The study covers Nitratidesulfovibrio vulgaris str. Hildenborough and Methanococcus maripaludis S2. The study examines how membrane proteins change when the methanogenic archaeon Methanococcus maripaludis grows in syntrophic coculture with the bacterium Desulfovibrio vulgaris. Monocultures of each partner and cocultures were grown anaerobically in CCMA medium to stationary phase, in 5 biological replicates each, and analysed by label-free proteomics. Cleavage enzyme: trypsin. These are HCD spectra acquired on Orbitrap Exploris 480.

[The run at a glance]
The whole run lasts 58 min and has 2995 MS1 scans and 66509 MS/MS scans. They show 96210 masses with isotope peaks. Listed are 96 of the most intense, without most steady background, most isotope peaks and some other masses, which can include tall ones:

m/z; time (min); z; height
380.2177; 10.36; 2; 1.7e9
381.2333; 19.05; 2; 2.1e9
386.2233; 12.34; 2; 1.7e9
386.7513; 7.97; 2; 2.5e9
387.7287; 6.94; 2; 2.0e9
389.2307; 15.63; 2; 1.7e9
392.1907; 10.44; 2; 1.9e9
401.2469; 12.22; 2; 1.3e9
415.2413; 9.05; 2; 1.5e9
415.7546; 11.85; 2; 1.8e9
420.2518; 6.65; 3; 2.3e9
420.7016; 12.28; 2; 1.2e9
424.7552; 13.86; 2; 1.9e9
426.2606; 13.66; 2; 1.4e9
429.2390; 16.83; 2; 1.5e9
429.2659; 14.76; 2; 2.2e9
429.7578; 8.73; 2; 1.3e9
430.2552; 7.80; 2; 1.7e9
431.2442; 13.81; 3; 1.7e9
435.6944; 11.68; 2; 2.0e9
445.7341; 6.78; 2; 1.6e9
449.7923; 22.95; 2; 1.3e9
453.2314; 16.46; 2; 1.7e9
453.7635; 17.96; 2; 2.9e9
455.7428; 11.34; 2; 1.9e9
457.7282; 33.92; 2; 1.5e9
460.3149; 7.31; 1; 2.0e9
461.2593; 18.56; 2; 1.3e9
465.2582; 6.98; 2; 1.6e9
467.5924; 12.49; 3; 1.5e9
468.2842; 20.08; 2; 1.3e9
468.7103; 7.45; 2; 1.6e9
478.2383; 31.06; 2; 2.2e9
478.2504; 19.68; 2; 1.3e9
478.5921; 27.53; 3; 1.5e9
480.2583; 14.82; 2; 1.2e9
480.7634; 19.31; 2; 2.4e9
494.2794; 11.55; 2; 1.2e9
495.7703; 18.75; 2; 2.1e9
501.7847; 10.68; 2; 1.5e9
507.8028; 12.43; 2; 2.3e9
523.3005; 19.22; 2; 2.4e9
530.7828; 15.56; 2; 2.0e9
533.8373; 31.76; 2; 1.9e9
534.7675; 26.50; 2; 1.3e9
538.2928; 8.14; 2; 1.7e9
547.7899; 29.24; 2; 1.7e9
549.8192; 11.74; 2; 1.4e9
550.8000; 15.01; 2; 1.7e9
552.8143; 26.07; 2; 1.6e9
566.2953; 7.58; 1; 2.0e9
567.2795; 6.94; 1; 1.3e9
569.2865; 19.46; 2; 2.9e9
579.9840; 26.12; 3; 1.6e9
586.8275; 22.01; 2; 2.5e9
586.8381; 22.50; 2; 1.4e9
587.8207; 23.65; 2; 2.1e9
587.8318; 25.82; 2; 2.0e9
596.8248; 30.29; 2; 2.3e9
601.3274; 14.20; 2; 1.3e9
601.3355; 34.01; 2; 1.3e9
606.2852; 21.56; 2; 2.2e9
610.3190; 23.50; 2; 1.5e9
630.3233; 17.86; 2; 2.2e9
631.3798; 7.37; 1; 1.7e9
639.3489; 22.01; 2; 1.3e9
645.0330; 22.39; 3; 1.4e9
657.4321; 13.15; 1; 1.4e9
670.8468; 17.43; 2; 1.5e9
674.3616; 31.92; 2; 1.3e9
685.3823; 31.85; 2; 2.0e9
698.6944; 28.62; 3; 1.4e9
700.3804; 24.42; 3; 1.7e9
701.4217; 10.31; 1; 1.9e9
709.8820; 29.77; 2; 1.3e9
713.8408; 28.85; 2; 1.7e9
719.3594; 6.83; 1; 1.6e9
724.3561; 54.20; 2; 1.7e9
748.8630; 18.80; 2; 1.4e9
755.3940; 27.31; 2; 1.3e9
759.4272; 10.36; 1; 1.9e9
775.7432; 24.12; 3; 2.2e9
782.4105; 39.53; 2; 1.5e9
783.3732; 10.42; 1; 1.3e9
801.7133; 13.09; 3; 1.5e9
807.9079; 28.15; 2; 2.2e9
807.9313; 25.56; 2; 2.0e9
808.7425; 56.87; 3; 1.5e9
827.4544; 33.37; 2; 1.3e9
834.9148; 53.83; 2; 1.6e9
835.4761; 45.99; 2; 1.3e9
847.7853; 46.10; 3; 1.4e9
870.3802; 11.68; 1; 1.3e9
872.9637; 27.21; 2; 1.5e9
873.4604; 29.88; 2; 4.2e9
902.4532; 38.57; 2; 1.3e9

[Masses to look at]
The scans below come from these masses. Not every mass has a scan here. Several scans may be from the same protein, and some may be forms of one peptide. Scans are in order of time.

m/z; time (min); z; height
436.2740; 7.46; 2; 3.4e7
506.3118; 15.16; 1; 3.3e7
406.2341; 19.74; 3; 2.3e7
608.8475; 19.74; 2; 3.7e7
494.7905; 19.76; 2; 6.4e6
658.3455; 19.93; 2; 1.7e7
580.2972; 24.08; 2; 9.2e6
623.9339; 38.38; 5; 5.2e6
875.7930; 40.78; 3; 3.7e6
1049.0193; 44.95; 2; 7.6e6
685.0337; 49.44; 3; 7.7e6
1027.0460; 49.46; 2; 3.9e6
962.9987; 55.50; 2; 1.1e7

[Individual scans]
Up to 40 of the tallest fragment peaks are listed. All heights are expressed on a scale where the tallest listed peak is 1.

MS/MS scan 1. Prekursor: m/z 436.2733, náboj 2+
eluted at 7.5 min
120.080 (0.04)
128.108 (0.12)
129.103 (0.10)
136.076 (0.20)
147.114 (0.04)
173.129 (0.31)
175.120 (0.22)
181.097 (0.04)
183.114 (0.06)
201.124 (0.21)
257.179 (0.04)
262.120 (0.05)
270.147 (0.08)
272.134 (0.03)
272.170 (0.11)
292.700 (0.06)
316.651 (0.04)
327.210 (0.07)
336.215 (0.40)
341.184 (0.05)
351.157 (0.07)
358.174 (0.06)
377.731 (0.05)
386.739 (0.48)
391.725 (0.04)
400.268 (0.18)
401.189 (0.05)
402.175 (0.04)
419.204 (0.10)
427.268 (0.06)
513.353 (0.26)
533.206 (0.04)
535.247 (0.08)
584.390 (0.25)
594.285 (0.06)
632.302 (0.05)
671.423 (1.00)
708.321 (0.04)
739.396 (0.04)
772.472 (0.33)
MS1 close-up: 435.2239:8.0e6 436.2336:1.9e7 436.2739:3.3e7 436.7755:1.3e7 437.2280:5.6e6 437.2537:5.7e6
Proposed peptide: VTSAIKPR 99%
Source protein: Radical SAM domain protein (DVU_3003, Q726V3, Nitratidesulfovibrio vulgaris)
Labelled peaks:
120.080 (0.04) [none]
128.108 (0.12) [none]
129.103 (0.10) [none]
136.076 (0.20) [none]
147.114 (0.04) [none]
173.129 (0.31) [a2]
175.120 (0.22) [y1]
181.097 (0.04) [none]
183.114 (0.06) [b2-H2O]
201.124 (0.21) [b2]
257.179 (0.04) [y4(2+)]
262.120 (0.05) [none]
270.147 (0.08) [b3-H2O]
272.134 (0.03) [none]
272.170 (0.11) [y2]
292.700 (0.06) [y5(2+)]
316.651 (0.04) [none]
327.210 (0.07) [y6-H2O(2+)]
336.215 (0.40) [y6(2+)]
341.184 (0.05) [b4-H2O]
351.157 (0.07) [none]
358.174 (0.06) [none]
377.731 (0.05) [y7-H2O(2+)]
386.739 (0.48) [y7(2+)]
391.725 (0.04) [none]
400.268 (0.18) [y3]
401.189 (0.05) [none]
402.175 (0.04) [none]
419.204 (0.10) [none]
427.268 (0.06) [precursor-H2O(2+)]
513.353 (0.26) [y4]
533.206 (0.04) [none]
535.247 (0.08) [none]
584.390 (0.25) [y5]
594.285 (0.06) [none]
632.302 (0.05) [none]
671.423 (1.00) [y6]
708.321 (0.04) [none]
739.396 (0.04) [none]
772.472 (0.33) [y7]

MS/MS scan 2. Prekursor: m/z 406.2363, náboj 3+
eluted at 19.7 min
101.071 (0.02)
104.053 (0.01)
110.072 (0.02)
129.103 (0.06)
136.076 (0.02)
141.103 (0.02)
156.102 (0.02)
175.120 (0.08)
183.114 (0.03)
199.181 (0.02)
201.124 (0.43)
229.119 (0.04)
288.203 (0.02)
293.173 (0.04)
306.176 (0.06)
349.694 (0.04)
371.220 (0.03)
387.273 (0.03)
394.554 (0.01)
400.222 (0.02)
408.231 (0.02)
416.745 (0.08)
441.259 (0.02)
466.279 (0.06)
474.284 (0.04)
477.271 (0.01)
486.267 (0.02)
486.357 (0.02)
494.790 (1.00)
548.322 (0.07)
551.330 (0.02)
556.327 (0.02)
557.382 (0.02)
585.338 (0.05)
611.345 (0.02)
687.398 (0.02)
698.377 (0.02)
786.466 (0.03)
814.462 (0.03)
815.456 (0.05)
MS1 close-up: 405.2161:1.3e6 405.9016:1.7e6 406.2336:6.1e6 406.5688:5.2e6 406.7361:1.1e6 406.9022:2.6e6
Proposed peptide: DLGVQRPYLR 99%
Source protein: Radical SAM domain protein (DVU_3003, Q726V3, Nitratidesulfovibrio vulgaris)
Labelled peaks:
101.071 (0.02) [imm. Q]
104.053 (0.01) [none]
110.072 (0.02) [none]
129.103 (0.06) [none]
136.076 (0.02) [imm. Y]
141.103 (0.02) [none]
156.102 (0.02) [none]
175.120 (0.08) [y1]
183.114 (0.03) [none]
199.181 (0.02) [none]
201.124 (0.43) [a2]
229.119 (0.04) [b2]
288.203 (0.02) [y2]
293.173 (0.04) [none]
306.176 (0.06) [none]
349.694 (0.04) [none]
371.220 (0.03) [none]
387.273 (0.03) [none]
394.554 (0.01) [none]
400.222 (0.02) [none]
408.231 (0.02) [y6-NH3(2+)]
416.745 (0.08) [y6(2+)]
441.259 (0.02) [GVQR internal]
466.279 (0.06) [y7(2+)]
474.284 (0.04) [none]
477.271 (0.01) [none]
486.267 (0.02) [none]
486.357 (0.02) [none]
494.790 (1.00) [y8(2+)]
548.322 (0.07) [y4]
551.330 (0.02) [y9(2+)]
556.327 (0.02) [none]
557.382 (0.02) [none]
585.338 (0.05) [none]
611.345 (0.02) [none]
687.398 (0.02) [y5-NH3]
698.377 (0.02) [none]
786.466 (0.03) [none]
814.462 (0.03) [none]
815.456 (0.05) [y6-NH3]

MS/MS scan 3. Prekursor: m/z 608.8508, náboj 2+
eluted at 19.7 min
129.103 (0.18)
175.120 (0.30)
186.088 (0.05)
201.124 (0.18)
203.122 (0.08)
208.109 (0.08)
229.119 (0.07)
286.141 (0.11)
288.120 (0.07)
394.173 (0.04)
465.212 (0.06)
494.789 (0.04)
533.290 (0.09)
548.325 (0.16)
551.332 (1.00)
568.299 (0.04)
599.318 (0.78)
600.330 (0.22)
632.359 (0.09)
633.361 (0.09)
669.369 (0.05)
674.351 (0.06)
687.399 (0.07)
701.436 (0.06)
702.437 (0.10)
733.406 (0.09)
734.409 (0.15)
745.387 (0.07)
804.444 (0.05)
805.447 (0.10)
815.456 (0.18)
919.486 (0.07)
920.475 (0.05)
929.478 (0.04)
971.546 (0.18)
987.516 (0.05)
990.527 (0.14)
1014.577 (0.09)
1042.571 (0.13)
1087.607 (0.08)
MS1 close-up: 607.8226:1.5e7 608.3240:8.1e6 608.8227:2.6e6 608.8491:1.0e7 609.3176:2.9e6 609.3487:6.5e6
The same neutral mass as scan 2, in a different charge state and at about the same time. Recurring here: scan 2's b2, y1, y4, y8(2+) and y9(2+).
Proposed peptide: DLGVQRPYLR 99%
Source protein: Radical SAM domain protein (DVU_3003, Q726V3, Nitratidesulfovibrio vulgaris)
Labelled peaks:
129.103 (0.18) [none]
175.120 (0.30) [y1]
186.088 (0.05) [none]
201.124 (0.18) [a2]
203.122 (0.08) [none]
208.109 (0.08) [none]
229.119 (0.07) [b2]
286.141 (0.11) [b3]
288.120 (0.07) [none]
394.173 (0.04) [none]
465.212 (0.06) [none]
494.789 (0.04) [y8(2+)]
533.290 (0.09) [none]
548.325 (0.16) [y4]
551.332 (1.00) [y9(2+)]
568.299 (0.04) [none]
599.318 (0.78) [none]
600.330 (0.22) [precursor-NH3(2+)]
632.359 (0.09) [none]
633.361 (0.09) [none]
669.369 (0.05) [b6]
674.351 (0.06) [none]
687.399 (0.07) [y5-NH3]
701.436 (0.06) [none]
702.437 (0.10) [none]
733.406 (0.09) [none]
734.409 (0.15) [none]
745.387 (0.07) [none]
804.444 (0.05) [none]
805.447 (0.10) [none]
815.456 (0.18) [y6-NH3]
919.486 (0.07) [none]
920.475 (0.05) [none]
929.478 (0.04) [none]
971.546 (0.18) [y8-NH3]
987.516 (0.05) [none]
990.527 (0.14) [none]
1014.577 (0.09) [a9]
1042.571 (0.13) [b9]
1087.607 (0.08) [none]
Likely co-fragmented peptide: QPANATVMNLR (2+), giving 533.290 = y4, 632.359 = y5, 733.406 = y6, 804.444 = y7

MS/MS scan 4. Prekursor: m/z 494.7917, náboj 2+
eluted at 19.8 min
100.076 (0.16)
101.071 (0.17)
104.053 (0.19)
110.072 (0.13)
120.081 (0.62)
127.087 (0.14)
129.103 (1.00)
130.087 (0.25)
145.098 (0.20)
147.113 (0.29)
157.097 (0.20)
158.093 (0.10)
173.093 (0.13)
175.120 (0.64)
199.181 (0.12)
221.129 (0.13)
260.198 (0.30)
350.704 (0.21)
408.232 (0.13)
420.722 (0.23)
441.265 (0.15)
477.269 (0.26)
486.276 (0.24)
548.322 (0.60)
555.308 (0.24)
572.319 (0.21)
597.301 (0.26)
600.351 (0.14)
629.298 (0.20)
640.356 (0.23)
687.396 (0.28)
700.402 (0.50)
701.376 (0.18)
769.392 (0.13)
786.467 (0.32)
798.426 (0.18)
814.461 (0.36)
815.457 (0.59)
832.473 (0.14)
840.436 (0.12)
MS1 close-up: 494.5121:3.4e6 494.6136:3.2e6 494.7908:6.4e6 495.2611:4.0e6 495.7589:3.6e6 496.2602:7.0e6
Relative to scan 3, the neutral mass is about 228.12 Da lighter. The two peak together, so the shorter may have broken off the longer in the ion source. Shared peaks include scan 3's y1 and y4. Moved by the same mass: that scan's b9 to 814.461 (b7 here).
Proposed peptide: GVQRPYLR 90%
Source protein: Radical SAM domain protein (DVU_3003, Q726V3, Nitratidesulfovibrio vulgaris)
Labelled peaks:
100.076 (0.16) [none]
101.071 (0.17) [imm. Q]
104.053 (0.19) [none]
110.072 (0.13) [none]
120.081 (0.62) [none]
127.087 (0.14) [none]
129.103 (1.00) [a2]
130.087 (0.25) [none]
145.098 (0.20) [none]
147.113 (0.29) [none]
157.097 (0.20) [b2]
158.093 (0.10) [y1-NH3]
173.093 (0.13) [none]
175.120 (0.64) [y1]
199.181 (0.12) [none]
221.129 (0.13) [b4(2+)]
260.198 (0.30) [none]
350.704 (0.21) [none]
408.232 (0.13) [y6-NH3(2+)]
420.722 (0.23) [none]
441.265 (0.15) [b4]
477.269 (0.26) [none]
486.276 (0.24) [precursor-NH3(2+)]
548.322 (0.60) [y4]
555.308 (0.24) [none]
572.319 (0.21) [none]
597.301 (0.26) [none]
600.351 (0.14) [none]
629.298 (0.20) [none]
640.356 (0.23) [none]
687.396 (0.28) [y5-NH3]
700.402 (0.50) [none]
701.376 (0.18) [b6]
769.392 (0.13) [none]
786.467 (0.32) [a7]
798.426 (0.18) [none]
814.461 (0.36) [b7]
815.457 (0.59) [y6-NH3]
832.473 (0.14) [y6]
840.436 (0.12) [none]

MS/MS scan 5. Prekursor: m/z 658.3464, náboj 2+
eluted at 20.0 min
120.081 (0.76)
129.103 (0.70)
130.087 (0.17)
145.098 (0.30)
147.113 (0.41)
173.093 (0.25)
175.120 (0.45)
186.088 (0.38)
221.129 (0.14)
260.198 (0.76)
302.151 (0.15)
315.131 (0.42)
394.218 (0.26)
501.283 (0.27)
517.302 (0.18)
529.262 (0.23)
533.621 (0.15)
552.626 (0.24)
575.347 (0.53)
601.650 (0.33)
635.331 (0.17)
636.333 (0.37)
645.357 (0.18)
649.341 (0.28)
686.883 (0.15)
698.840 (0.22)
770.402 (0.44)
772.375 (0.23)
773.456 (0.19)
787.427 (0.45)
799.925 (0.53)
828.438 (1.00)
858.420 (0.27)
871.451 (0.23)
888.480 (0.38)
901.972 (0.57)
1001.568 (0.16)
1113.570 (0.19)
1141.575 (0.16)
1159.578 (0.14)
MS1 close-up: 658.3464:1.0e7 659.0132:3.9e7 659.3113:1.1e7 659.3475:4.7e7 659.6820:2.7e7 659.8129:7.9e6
Proposed peptide: GQELTPDIMRR 99%
Source protein: Radical SAM domain protein (DVU_3003, Q726V3, Nitratidesulfovibrio vulgaris)
Labelled peaks:
120.081 (0.76) [none]
129.103 (0.70) [none]
130.087 (0.17) [none]
145.098 (0.30) [none]
147.113 (0.41) [none]
173.093 (0.25) [none]
175.120 (0.45) [y1]
186.088 (0.38) [b2]
221.129 (0.14) [none]
260.198 (0.76) [none]
302.151 (0.15) [none]
315.131 (0.42) [b3]
394.218 (0.26) [y6(2+)]
501.283 (0.27) [y8(2+)]
517.302 (0.18) [none]
529.262 (0.23) [b5]
533.621 (0.15) [none]
552.626 (0.24) [none]
575.347 (0.53) [y4]
601.650 (0.33) [none]
635.331 (0.17) [none]
636.333 (0.37) [none]
645.357 (0.18) [none]
649.341 (0.28) [precursor-H2O(2+)]
686.883 (0.15) [none]
698.840 (0.22) [none]
770.402 (0.44) [y6-NH3]
772.375 (0.23) [none]
773.456 (0.19) [none]
787.427 (0.45) [y6]
799.925 (0.53) [none]
828.438 (1.00) [none]
858.420 (0.27) [none]
871.451 (0.23) [y7-NH3]
888.480 (0.38) [y7]
901.972 (0.57) [none]
1001.568 (0.16) [y8]
1113.570 (0.19) [y9-NH3]
1141.575 (0.16) [b10]
1159.578 (0.14) [none]

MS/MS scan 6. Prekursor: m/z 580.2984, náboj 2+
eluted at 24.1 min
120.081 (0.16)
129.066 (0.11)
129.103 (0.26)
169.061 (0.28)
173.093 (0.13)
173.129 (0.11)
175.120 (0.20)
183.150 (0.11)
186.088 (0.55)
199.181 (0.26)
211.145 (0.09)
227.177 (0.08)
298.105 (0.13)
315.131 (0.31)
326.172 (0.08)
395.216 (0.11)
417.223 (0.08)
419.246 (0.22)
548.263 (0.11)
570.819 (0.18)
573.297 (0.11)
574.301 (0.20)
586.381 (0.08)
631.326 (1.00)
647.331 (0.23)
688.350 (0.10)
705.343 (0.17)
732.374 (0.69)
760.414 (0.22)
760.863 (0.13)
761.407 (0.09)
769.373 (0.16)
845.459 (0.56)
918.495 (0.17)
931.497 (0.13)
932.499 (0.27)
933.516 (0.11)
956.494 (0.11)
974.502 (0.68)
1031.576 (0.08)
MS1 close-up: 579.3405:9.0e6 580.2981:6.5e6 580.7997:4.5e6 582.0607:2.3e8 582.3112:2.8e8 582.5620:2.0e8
Against scan 5, this peptide measures about 156.10 Da lighter. Recurring here: that scan's b2, b3 and y1. Moved by the same mass: scan 5's y4 to 419.246 (y3 here), y6 to 631.326 (y5 here), y7 to 732.374 (y6 here), y8 to 845.459 (y7 here).
Proposed peptide: GQELTPDIMR 99%
Source protein: Radical SAM domain protein (DVU_3003, Q726V3, Nitratidesulfovibrio vulgaris)
Labelled peaks:
120.081 (0.16) [none]
129.066 (0.11) [none]
129.103 (0.26) [none]
169.061 (0.28) [b2-NH3]
173.093 (0.13) [none]
173.129 (0.11) [none]
175.120 (0.20) [y1]
183.150 (0.11) [none]
186.088 (0.55) [b2]
199.181 (0.26) [none]
211.145 (0.09) [none]
227.177 (0.08) [none]
298.105 (0.13) [b3-NH3]
315.131 (0.31) [b3]
326.172 (0.08) [PDI internal]
395.216 (0.11) [none]
417.223 (0.08) [none]
419.246 (0.22) [y3]
548.263 (0.11) [none]
570.819 (0.18) [none]
573.297 (0.11) [none]
574.301 (0.20) [none]
586.381 (0.08) [none]
631.326 (1.00) [y5]
647.331 (0.23) [none]
688.350 (0.10) [none]
705.343 (0.17) [none]
732.374 (0.69) [y6]
760.414 (0.22) [none]
760.863 (0.13) [none]
761.407 (0.09) [none]
769.373 (0.16) [none]
845.459 (0.56) [y7]
918.495 (0.17) [none]
931.497 (0.13) [none]
932.499 (0.27) [none]
933.516 (0.11) [none]
956.494 (0.11) [y8-H2O]
974.502 (0.68) [y8]
1031.576 (0.08) [none]

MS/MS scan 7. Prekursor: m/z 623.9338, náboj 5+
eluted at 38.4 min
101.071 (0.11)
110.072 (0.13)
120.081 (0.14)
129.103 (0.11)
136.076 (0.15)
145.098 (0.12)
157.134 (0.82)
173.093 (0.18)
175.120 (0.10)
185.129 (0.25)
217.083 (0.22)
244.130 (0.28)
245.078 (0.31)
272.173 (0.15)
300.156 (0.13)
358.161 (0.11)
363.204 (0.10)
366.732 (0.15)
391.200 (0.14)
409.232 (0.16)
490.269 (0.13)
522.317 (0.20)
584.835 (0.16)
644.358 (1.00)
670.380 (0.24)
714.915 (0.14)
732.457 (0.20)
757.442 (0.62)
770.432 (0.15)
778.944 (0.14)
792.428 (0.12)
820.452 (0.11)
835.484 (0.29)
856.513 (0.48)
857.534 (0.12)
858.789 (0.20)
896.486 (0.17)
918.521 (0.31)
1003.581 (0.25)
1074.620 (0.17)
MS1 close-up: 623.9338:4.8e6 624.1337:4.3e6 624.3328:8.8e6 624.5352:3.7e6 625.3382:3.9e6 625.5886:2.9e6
Proposed peptide: ALDEIAQHYNYQLQLFHIGEPLLHPR 99%
Source protein: Radical SAM domain protein (DVU_3003, Q726V3, Nitratidesulfovibrio vulgaris)
Labelled peaks:
101.071 (0.11) [imm. Q]
110.072 (0.13) [imm. H]
120.081 (0.14) [imm. F]
129.103 (0.11) [none]
136.076 (0.15) [imm. Y]
145.098 (0.12) [none]
157.134 (0.82) [a2]
173.093 (0.18) [none]
175.120 (0.10) [y1]
185.129 (0.25) [b2]
217.083 (0.22) [DE-CO internal]
244.130 (0.28) [none]
245.078 (0.31) [DE internal]
272.173 (0.15) [y2]
300.156 (0.13) [b3]
358.161 (0.11) [LDE internal]
363.204 (0.10) [none]
366.732 (0.15) [y6(2+)]
391.200 (0.14) [none]
409.232 (0.16) [y3]
490.269 (0.13) [none]
522.317 (0.20) [y4]
584.835 (0.16) [y10(2+)]
644.358 (1.00) [none]
670.380 (0.24) [none]
714.915 (0.14) [y12(2+)]
732.457 (0.20) [y6]
757.442 (0.62) [none]
770.432 (0.15) [y13-NH3(2+)]
778.944 (0.14) [y13(2+)]
792.428 (0.12) [y19(3+)]
820.452 (0.11) [none]
835.484 (0.29) [y14(2+)]
856.513 (0.48) [none]
857.534 (0.12) [none]
858.789 (0.20) [y21(3+)]
896.486 (0.17) [y22(3+)]
918.521 (0.31) [y8]
1003.581 (0.25) [none]
1074.620 (0.17) [none]

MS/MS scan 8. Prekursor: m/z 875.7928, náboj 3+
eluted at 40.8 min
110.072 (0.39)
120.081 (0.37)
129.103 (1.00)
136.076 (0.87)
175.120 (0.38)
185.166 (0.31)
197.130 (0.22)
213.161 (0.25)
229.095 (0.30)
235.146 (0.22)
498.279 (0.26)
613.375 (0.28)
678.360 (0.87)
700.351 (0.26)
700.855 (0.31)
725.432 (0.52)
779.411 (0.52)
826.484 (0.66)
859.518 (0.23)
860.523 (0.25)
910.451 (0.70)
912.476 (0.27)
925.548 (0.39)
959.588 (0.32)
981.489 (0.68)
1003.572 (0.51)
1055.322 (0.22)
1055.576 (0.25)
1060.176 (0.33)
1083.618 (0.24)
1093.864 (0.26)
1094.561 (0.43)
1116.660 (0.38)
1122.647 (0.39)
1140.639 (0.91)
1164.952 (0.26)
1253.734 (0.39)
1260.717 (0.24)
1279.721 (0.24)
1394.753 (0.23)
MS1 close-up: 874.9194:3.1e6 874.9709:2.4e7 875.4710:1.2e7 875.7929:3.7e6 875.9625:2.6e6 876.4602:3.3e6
Proposed peptide: VLTSKVDYFNYSLLAMTPATYAR picked at isotope +1 85%
Source protein: Radical SAM domain protein (DVU_3003, Q726V3, Nitratidesulfovibrio vulgaris)
Labelled peaks:
110.072 (0.39) [none]
120.081 (0.37) [imm. F]
129.103 (1.00) [none]
136.076 (0.87) [imm. Y]
175.120 (0.38) [y1]
185.166 (0.31) [a2]
197.130 (0.22) [none]
213.161 (0.25) [b2]
229.095 (0.30) [none]
235.146 (0.22) [none]
498.279 (0.26) [none]
613.375 (0.28) [none]
678.360 (0.87) [y6]
700.351 (0.26) [b12-H2O(2+)]
700.855 (0.31) [b12-H2O(2+) 13C]
725.432 (0.52) [none]
779.411 (0.52) [y7]
826.484 (0.66) [none]
859.518 (0.23) [none]
860.523 (0.25) [none]
910.451 (0.70) [y8]
912.476 (0.27) [none]
925.548 (0.39) [none]
959.588 (0.32) [none]
981.489 (0.68) [y9]
1003.572 (0.51) [none]
1055.322 (0.22) [none]
1055.576 (0.25) [none]
1060.176 (0.33) [none]
1083.618 (0.24) [none]
1093.864 (0.26) [none]
1094.561 (0.43) [none]
1116.660 (0.38) [none]
1122.647 (0.39) [none]
1140.639 (0.91) [none]
1164.952 (0.26) [none]
1253.734 (0.39) [none]
1260.717 (0.24) [none]
1279.721 (0.24) [none]
1394.753 (0.23) [none]

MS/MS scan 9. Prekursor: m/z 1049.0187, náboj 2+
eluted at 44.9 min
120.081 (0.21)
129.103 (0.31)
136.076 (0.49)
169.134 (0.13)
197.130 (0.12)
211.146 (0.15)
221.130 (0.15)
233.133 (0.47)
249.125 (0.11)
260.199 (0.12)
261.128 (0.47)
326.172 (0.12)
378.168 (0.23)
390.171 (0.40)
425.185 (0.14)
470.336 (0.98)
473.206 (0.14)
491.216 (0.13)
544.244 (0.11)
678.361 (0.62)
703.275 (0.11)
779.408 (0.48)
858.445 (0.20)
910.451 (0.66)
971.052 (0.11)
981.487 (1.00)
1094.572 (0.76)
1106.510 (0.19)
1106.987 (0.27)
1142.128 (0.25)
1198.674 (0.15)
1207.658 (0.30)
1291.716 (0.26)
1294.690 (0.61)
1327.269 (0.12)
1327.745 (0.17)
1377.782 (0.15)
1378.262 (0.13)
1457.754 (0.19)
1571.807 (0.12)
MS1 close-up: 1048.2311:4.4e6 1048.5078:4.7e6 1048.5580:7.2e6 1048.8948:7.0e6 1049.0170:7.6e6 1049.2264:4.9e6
Proposed peptide: VDYFNYSLLAMTPATYAR picked at isotope +1 99%
Source protein: Radical SAM domain protein (DVU_3003, Q726V3, Nitratidesulfovibrio vulgaris)
Labelled peaks:
120.081 (0.21) [imm. F]
129.103 (0.31) [none]
136.076 (0.49) [imm. Y]
169.134 (0.13) [none]
197.130 (0.12) [none]
211.146 (0.15) [none]
221.130 (0.15) [none]
233.133 (0.47) [none]
249.125 (0.11) [none]
260.199 (0.12) [none]
261.128 (0.47) [none]
326.172 (0.12) [none]
378.168 (0.23) [b3]
390.171 (0.40) [none]
425.185 (0.14) [YFN internal]
470.336 (0.98) [none]
473.206 (0.14) [none]
491.216 (0.13) [none]
544.244 (0.11) [none]
678.361 (0.62) [y6]
703.275 (0.11) [none]
779.408 (0.48) [y7]
858.445 (0.20) [none]
910.451 (0.66) [y8]
971.052 (0.11) [none]
981.487 (1.00) [y9]
1094.572 (0.76) [y10]
1106.510 (0.19) [none]
1106.987 (0.27) [none]
1142.128 (0.25) [none]
1198.674 (0.15) [none]
1207.658 (0.30) [y11]
1291.716 (0.26) [none]
1294.690 (0.61) [y12]
1327.269 (0.12) [none]
1327.745 (0.17) [none]
1377.782 (0.15) [none]
1378.262 (0.13) [none]
1457.754 (0.19) [y13]
1571.807 (0.12) [y14]

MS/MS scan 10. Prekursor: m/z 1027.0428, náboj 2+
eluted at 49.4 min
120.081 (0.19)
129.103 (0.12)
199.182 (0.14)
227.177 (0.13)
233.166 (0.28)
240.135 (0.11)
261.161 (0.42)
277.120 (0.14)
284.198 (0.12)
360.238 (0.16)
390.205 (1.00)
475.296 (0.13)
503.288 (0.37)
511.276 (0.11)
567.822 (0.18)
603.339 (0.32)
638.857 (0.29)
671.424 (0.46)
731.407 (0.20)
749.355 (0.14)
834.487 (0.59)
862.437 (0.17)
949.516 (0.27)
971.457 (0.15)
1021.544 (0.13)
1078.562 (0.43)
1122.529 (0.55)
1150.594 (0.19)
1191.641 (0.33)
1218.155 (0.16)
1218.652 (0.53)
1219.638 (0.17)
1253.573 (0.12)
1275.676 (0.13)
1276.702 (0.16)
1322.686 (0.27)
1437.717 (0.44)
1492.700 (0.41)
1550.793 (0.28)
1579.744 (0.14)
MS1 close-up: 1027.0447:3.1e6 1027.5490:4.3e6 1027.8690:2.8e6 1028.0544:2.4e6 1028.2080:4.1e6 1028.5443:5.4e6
Proposed peptide: IFEILDMLEDYPTLGRK 99%
Source protein: Radical SAM domain protein (DVU_3003, Q726V3, Nitratidesulfovibrio vulgaris)
Labelled peaks:
120.081 (0.19) [imm. F]
129.103 (0.12) [y1-H2O]
199.182 (0.14) [IL-CO internal]
227.177 (0.13) [IL internal]
233.166 (0.28) [a2]
240.135 (0.11) [none]
261.161 (0.42) [b2]
277.120 (0.14) [FE internal]
284.198 (0.12) [none]
360.238 (0.16) [y3]
390.205 (1.00) [b3]
475.296 (0.13) [a4]
503.288 (0.37) [b4]
511.276 (0.11) [none]
567.822 (0.18) [none]
603.339 (0.32) [none]
638.857 (0.29) [none]
671.424 (0.46) [y6]
731.407 (0.20) [b6]
749.355 (0.14) [none]
834.487 (0.59) [y7]
862.437 (0.17) [b7]
949.516 (0.27) [y8]
971.457 (0.15) [none]
1021.544 (0.13) [none]
1078.562 (0.43) [y9]
1122.529 (0.55) [none]
1150.594 (0.19) [none]
1191.641 (0.33) [y10]
1218.155 (0.16) [none]
1218.652 (0.53) [none]
1219.638 (0.17) [none]
1253.573 (0.12) [none]
1275.676 (0.13) [none]
1276.702 (0.16) [none]
1322.686 (0.27) [y11]
1437.717 (0.44) [y12]
1492.700 (0.41) [none]
1550.793 (0.28) [y13]
1579.744 (0.14) [none]
Likely co-fragmented peptide: ALAATRPGPADLAALLSPAAMPYLEDMAQR (3+), giving 1021.544 = b11, 1122.529 = y9, 1253.573 = y10, 1276.702 = b14, 1492.700 = y13, 1579.744 = y14

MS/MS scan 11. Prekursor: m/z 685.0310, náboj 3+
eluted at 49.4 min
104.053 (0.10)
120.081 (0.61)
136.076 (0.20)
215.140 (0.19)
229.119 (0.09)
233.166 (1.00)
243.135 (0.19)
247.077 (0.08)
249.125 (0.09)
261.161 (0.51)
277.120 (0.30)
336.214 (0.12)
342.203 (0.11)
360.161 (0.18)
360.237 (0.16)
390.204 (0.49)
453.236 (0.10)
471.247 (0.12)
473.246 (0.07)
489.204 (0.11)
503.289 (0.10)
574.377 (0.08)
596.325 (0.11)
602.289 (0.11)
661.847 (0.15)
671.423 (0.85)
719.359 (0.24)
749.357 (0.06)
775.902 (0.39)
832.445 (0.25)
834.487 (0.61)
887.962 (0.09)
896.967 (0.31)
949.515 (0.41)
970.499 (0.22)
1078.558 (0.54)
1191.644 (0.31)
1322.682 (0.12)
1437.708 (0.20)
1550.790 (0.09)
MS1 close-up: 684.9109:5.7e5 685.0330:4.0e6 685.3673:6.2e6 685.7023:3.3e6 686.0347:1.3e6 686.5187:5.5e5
Same neutral mass as scan 10, at another charge and at about the same time. Recurring here: that scan's y6, y7, y8, y9, y10, y11, y12 and y13.
Proposed peptide: IFEILDMLEDYPTLGRK 99%
Source protein: Radical SAM domain protein (DVU_3003, Q726V3, Nitratidesulfovibrio vulgaris)
Labelled peaks:
104.053 (0.10) [imm. M]
120.081 (0.61) [imm. F]
136.076 (0.20) [imm. Y]
215.140 (0.19) [TL internal]
229.119 (0.09) [LD internal]
233.166 (1.00) [a2]
243.135 (0.19) [EI internal]
247.077 (0.08) [DM internal]
249.125 (0.09) [FE-CO internal]
261.161 (0.51) [b2]
277.120 (0.30) [FE internal]
336.214 (0.12) [y6(2+)]
342.203 (0.11) [ILD internal]
360.161 (0.18) [LDM internal]
360.237 (0.16) [y3]
390.204 (0.49) [b3]
453.236 (0.10) [none]
471.247 (0.12) [EILD internal]
473.246 (0.07) [ILDM internal]
489.204 (0.11) [DMLE internal]
503.289 (0.10) [b4]
574.377 (0.08) [none]
596.325 (0.11) [y10(2+)]
602.289 (0.11) [none]
661.847 (0.15) [y11(2+)]
671.423 (0.85) [y6]
719.359 (0.24) [y12(2+)]
749.357 (0.06) [none]
775.902 (0.39) [y13(2+)]
832.445 (0.25) [y14(2+)]
834.487 (0.61) [y7]
887.962 (0.09) [y15-H2O(2+)]
896.967 (0.31) [y15(2+)]
949.515 (0.41) [y8]
970.499 (0.22) [y16(2+)]
1078.558 (0.54) [y9]
1191.644 (0.31) [y10]
1322.682 (0.12) [y11]
1437.708 (0.20) [y12]
1550.790 (0.09) [y13]

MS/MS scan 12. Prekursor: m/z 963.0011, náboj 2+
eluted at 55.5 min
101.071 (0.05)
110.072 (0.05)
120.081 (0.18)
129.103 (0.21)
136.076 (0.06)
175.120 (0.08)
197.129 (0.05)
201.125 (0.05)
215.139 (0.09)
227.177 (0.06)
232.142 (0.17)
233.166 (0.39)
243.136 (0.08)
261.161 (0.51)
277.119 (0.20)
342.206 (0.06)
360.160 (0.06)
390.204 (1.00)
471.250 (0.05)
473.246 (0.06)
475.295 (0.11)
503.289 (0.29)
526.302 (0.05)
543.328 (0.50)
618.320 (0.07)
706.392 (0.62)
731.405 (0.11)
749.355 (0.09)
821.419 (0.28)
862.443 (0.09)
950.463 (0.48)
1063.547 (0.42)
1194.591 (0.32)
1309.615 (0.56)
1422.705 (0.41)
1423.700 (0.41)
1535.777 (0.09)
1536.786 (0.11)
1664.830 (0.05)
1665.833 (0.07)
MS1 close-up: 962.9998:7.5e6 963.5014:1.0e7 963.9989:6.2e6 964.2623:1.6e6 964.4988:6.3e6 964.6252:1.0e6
Compared with scan 10, the neutral mass is about 128.08 Da lighter. The peaks in common include that scan's b2, b3, b4, b6 and b7. Moved by the same mass: scan 10's y6 to 543.328 (y5 here), y7 to 706.392 (y6 here), y8 to 821.419 (y7 here), y9 to 950.463 (y8 here), y10 to 1063.547 (y9 here).
Proposed peptide: IFEILDMLEDYPTLGR 99%
Source protein: Radical SAM domain protein (DVU_3003, Q726V3, Nitratidesulfovibrio vulgaris)
Labelled peaks:
101.071 (0.05) [none]
110.072 (0.05) [none]
120.081 (0.18) [imm. F]
129.103 (0.21) [none]
136.076 (0.06) [imm. Y]
175.120 (0.08) [y1]
197.129 (0.05) [TL-H2O internal]
201.125 (0.05) [none]
215.139 (0.09) [TL internal]
227.177 (0.06) [IL internal]
232.142 (0.17) [y2]
233.166 (0.39) [a2]
243.136 (0.08) [EI internal]
261.161 (0.51) [b2]
277.119 (0.20) [FE internal]
342.206 (0.06) [ILD internal]
360.160 (0.06) [LDM internal]
390.204 (1.00) [b3]
471.250 (0.05) [EILD internal]
473.246 (0.06) [ILDM internal]
475.295 (0.11) [a4]
503.289 (0.29) [b4]
526.302 (0.05) [y5-NH3]
543.328 (0.50) [y5]
618.320 (0.07) [none]
706.392 (0.62) [y6]
731.405 (0.11) [b6]
749.355 (0.09) [none]
821.419 (0.28) [y7]
862.443 (0.09) [b7]
950.463 (0.48) [y8]
1063.547 (0.42) [y9]
1194.591 (0.32) [y10]
1309.615 (0.56) [y11]
1422.705 (0.41) [y12]
1423.700 (0.41) [y12 13C]
1535.777 (0.09) [y13]
1536.786 (0.11) [y13 13C]
1664.830 (0.05) [y14]
1665.833 (0.07) [y14 13C]

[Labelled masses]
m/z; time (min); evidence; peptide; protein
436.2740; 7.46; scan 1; VTSAIKPR; Radical SAM domain protein (Q726V3)
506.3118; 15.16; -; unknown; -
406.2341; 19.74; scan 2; DLGVQRPYLR; Radical SAM domain protein (Q726V3)
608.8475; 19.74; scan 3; DLGVQRPYLR; Radical SAM domain protein (Q726V3)
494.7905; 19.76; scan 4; GVQRPYLR; Radical SAM domain protein (Q726V3)
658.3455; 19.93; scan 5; GQELTPDIMRR; Radical SAM domain protein (Q726V3)
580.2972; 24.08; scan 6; GQELTPDIMR; Radical SAM domain protein (Q726V3)
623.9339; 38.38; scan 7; ALDEIAQHYNYQLQLFHIGEPLLHPR; Radical SAM domain protein (Q726V3)
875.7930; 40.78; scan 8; VLTSKVDYFNYSLLAMTPATYAR picked at isotope +1; Radical SAM domain protein (Q726V3)
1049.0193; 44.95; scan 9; VDYFNYSLLAMTPATYAR picked at isotope +1; Radical SAM domain protein (Q726V3)
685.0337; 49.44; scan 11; IFEILDMLEDYPTLGRK; Radical SAM domain protein (Q726V3)
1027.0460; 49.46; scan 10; IFEILDMLEDYPTLGRK; Radical SAM domain protein (Q726V3)
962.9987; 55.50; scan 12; IFEILDMLEDYPTLGR; Radical SAM domain protein (Q726V3)

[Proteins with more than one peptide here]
- Scans 1, 2, 3, 4, 5, 6, 7, 8, 9, 10, 11 and 12: 10 peptides of Radical SAM domain protein (DVU_3003, Q726V3, Nitratidesulfovibrio vulgaris). These scans cover residues 127-169, 175-208, 231-240 and 283-290 of its 370 residues.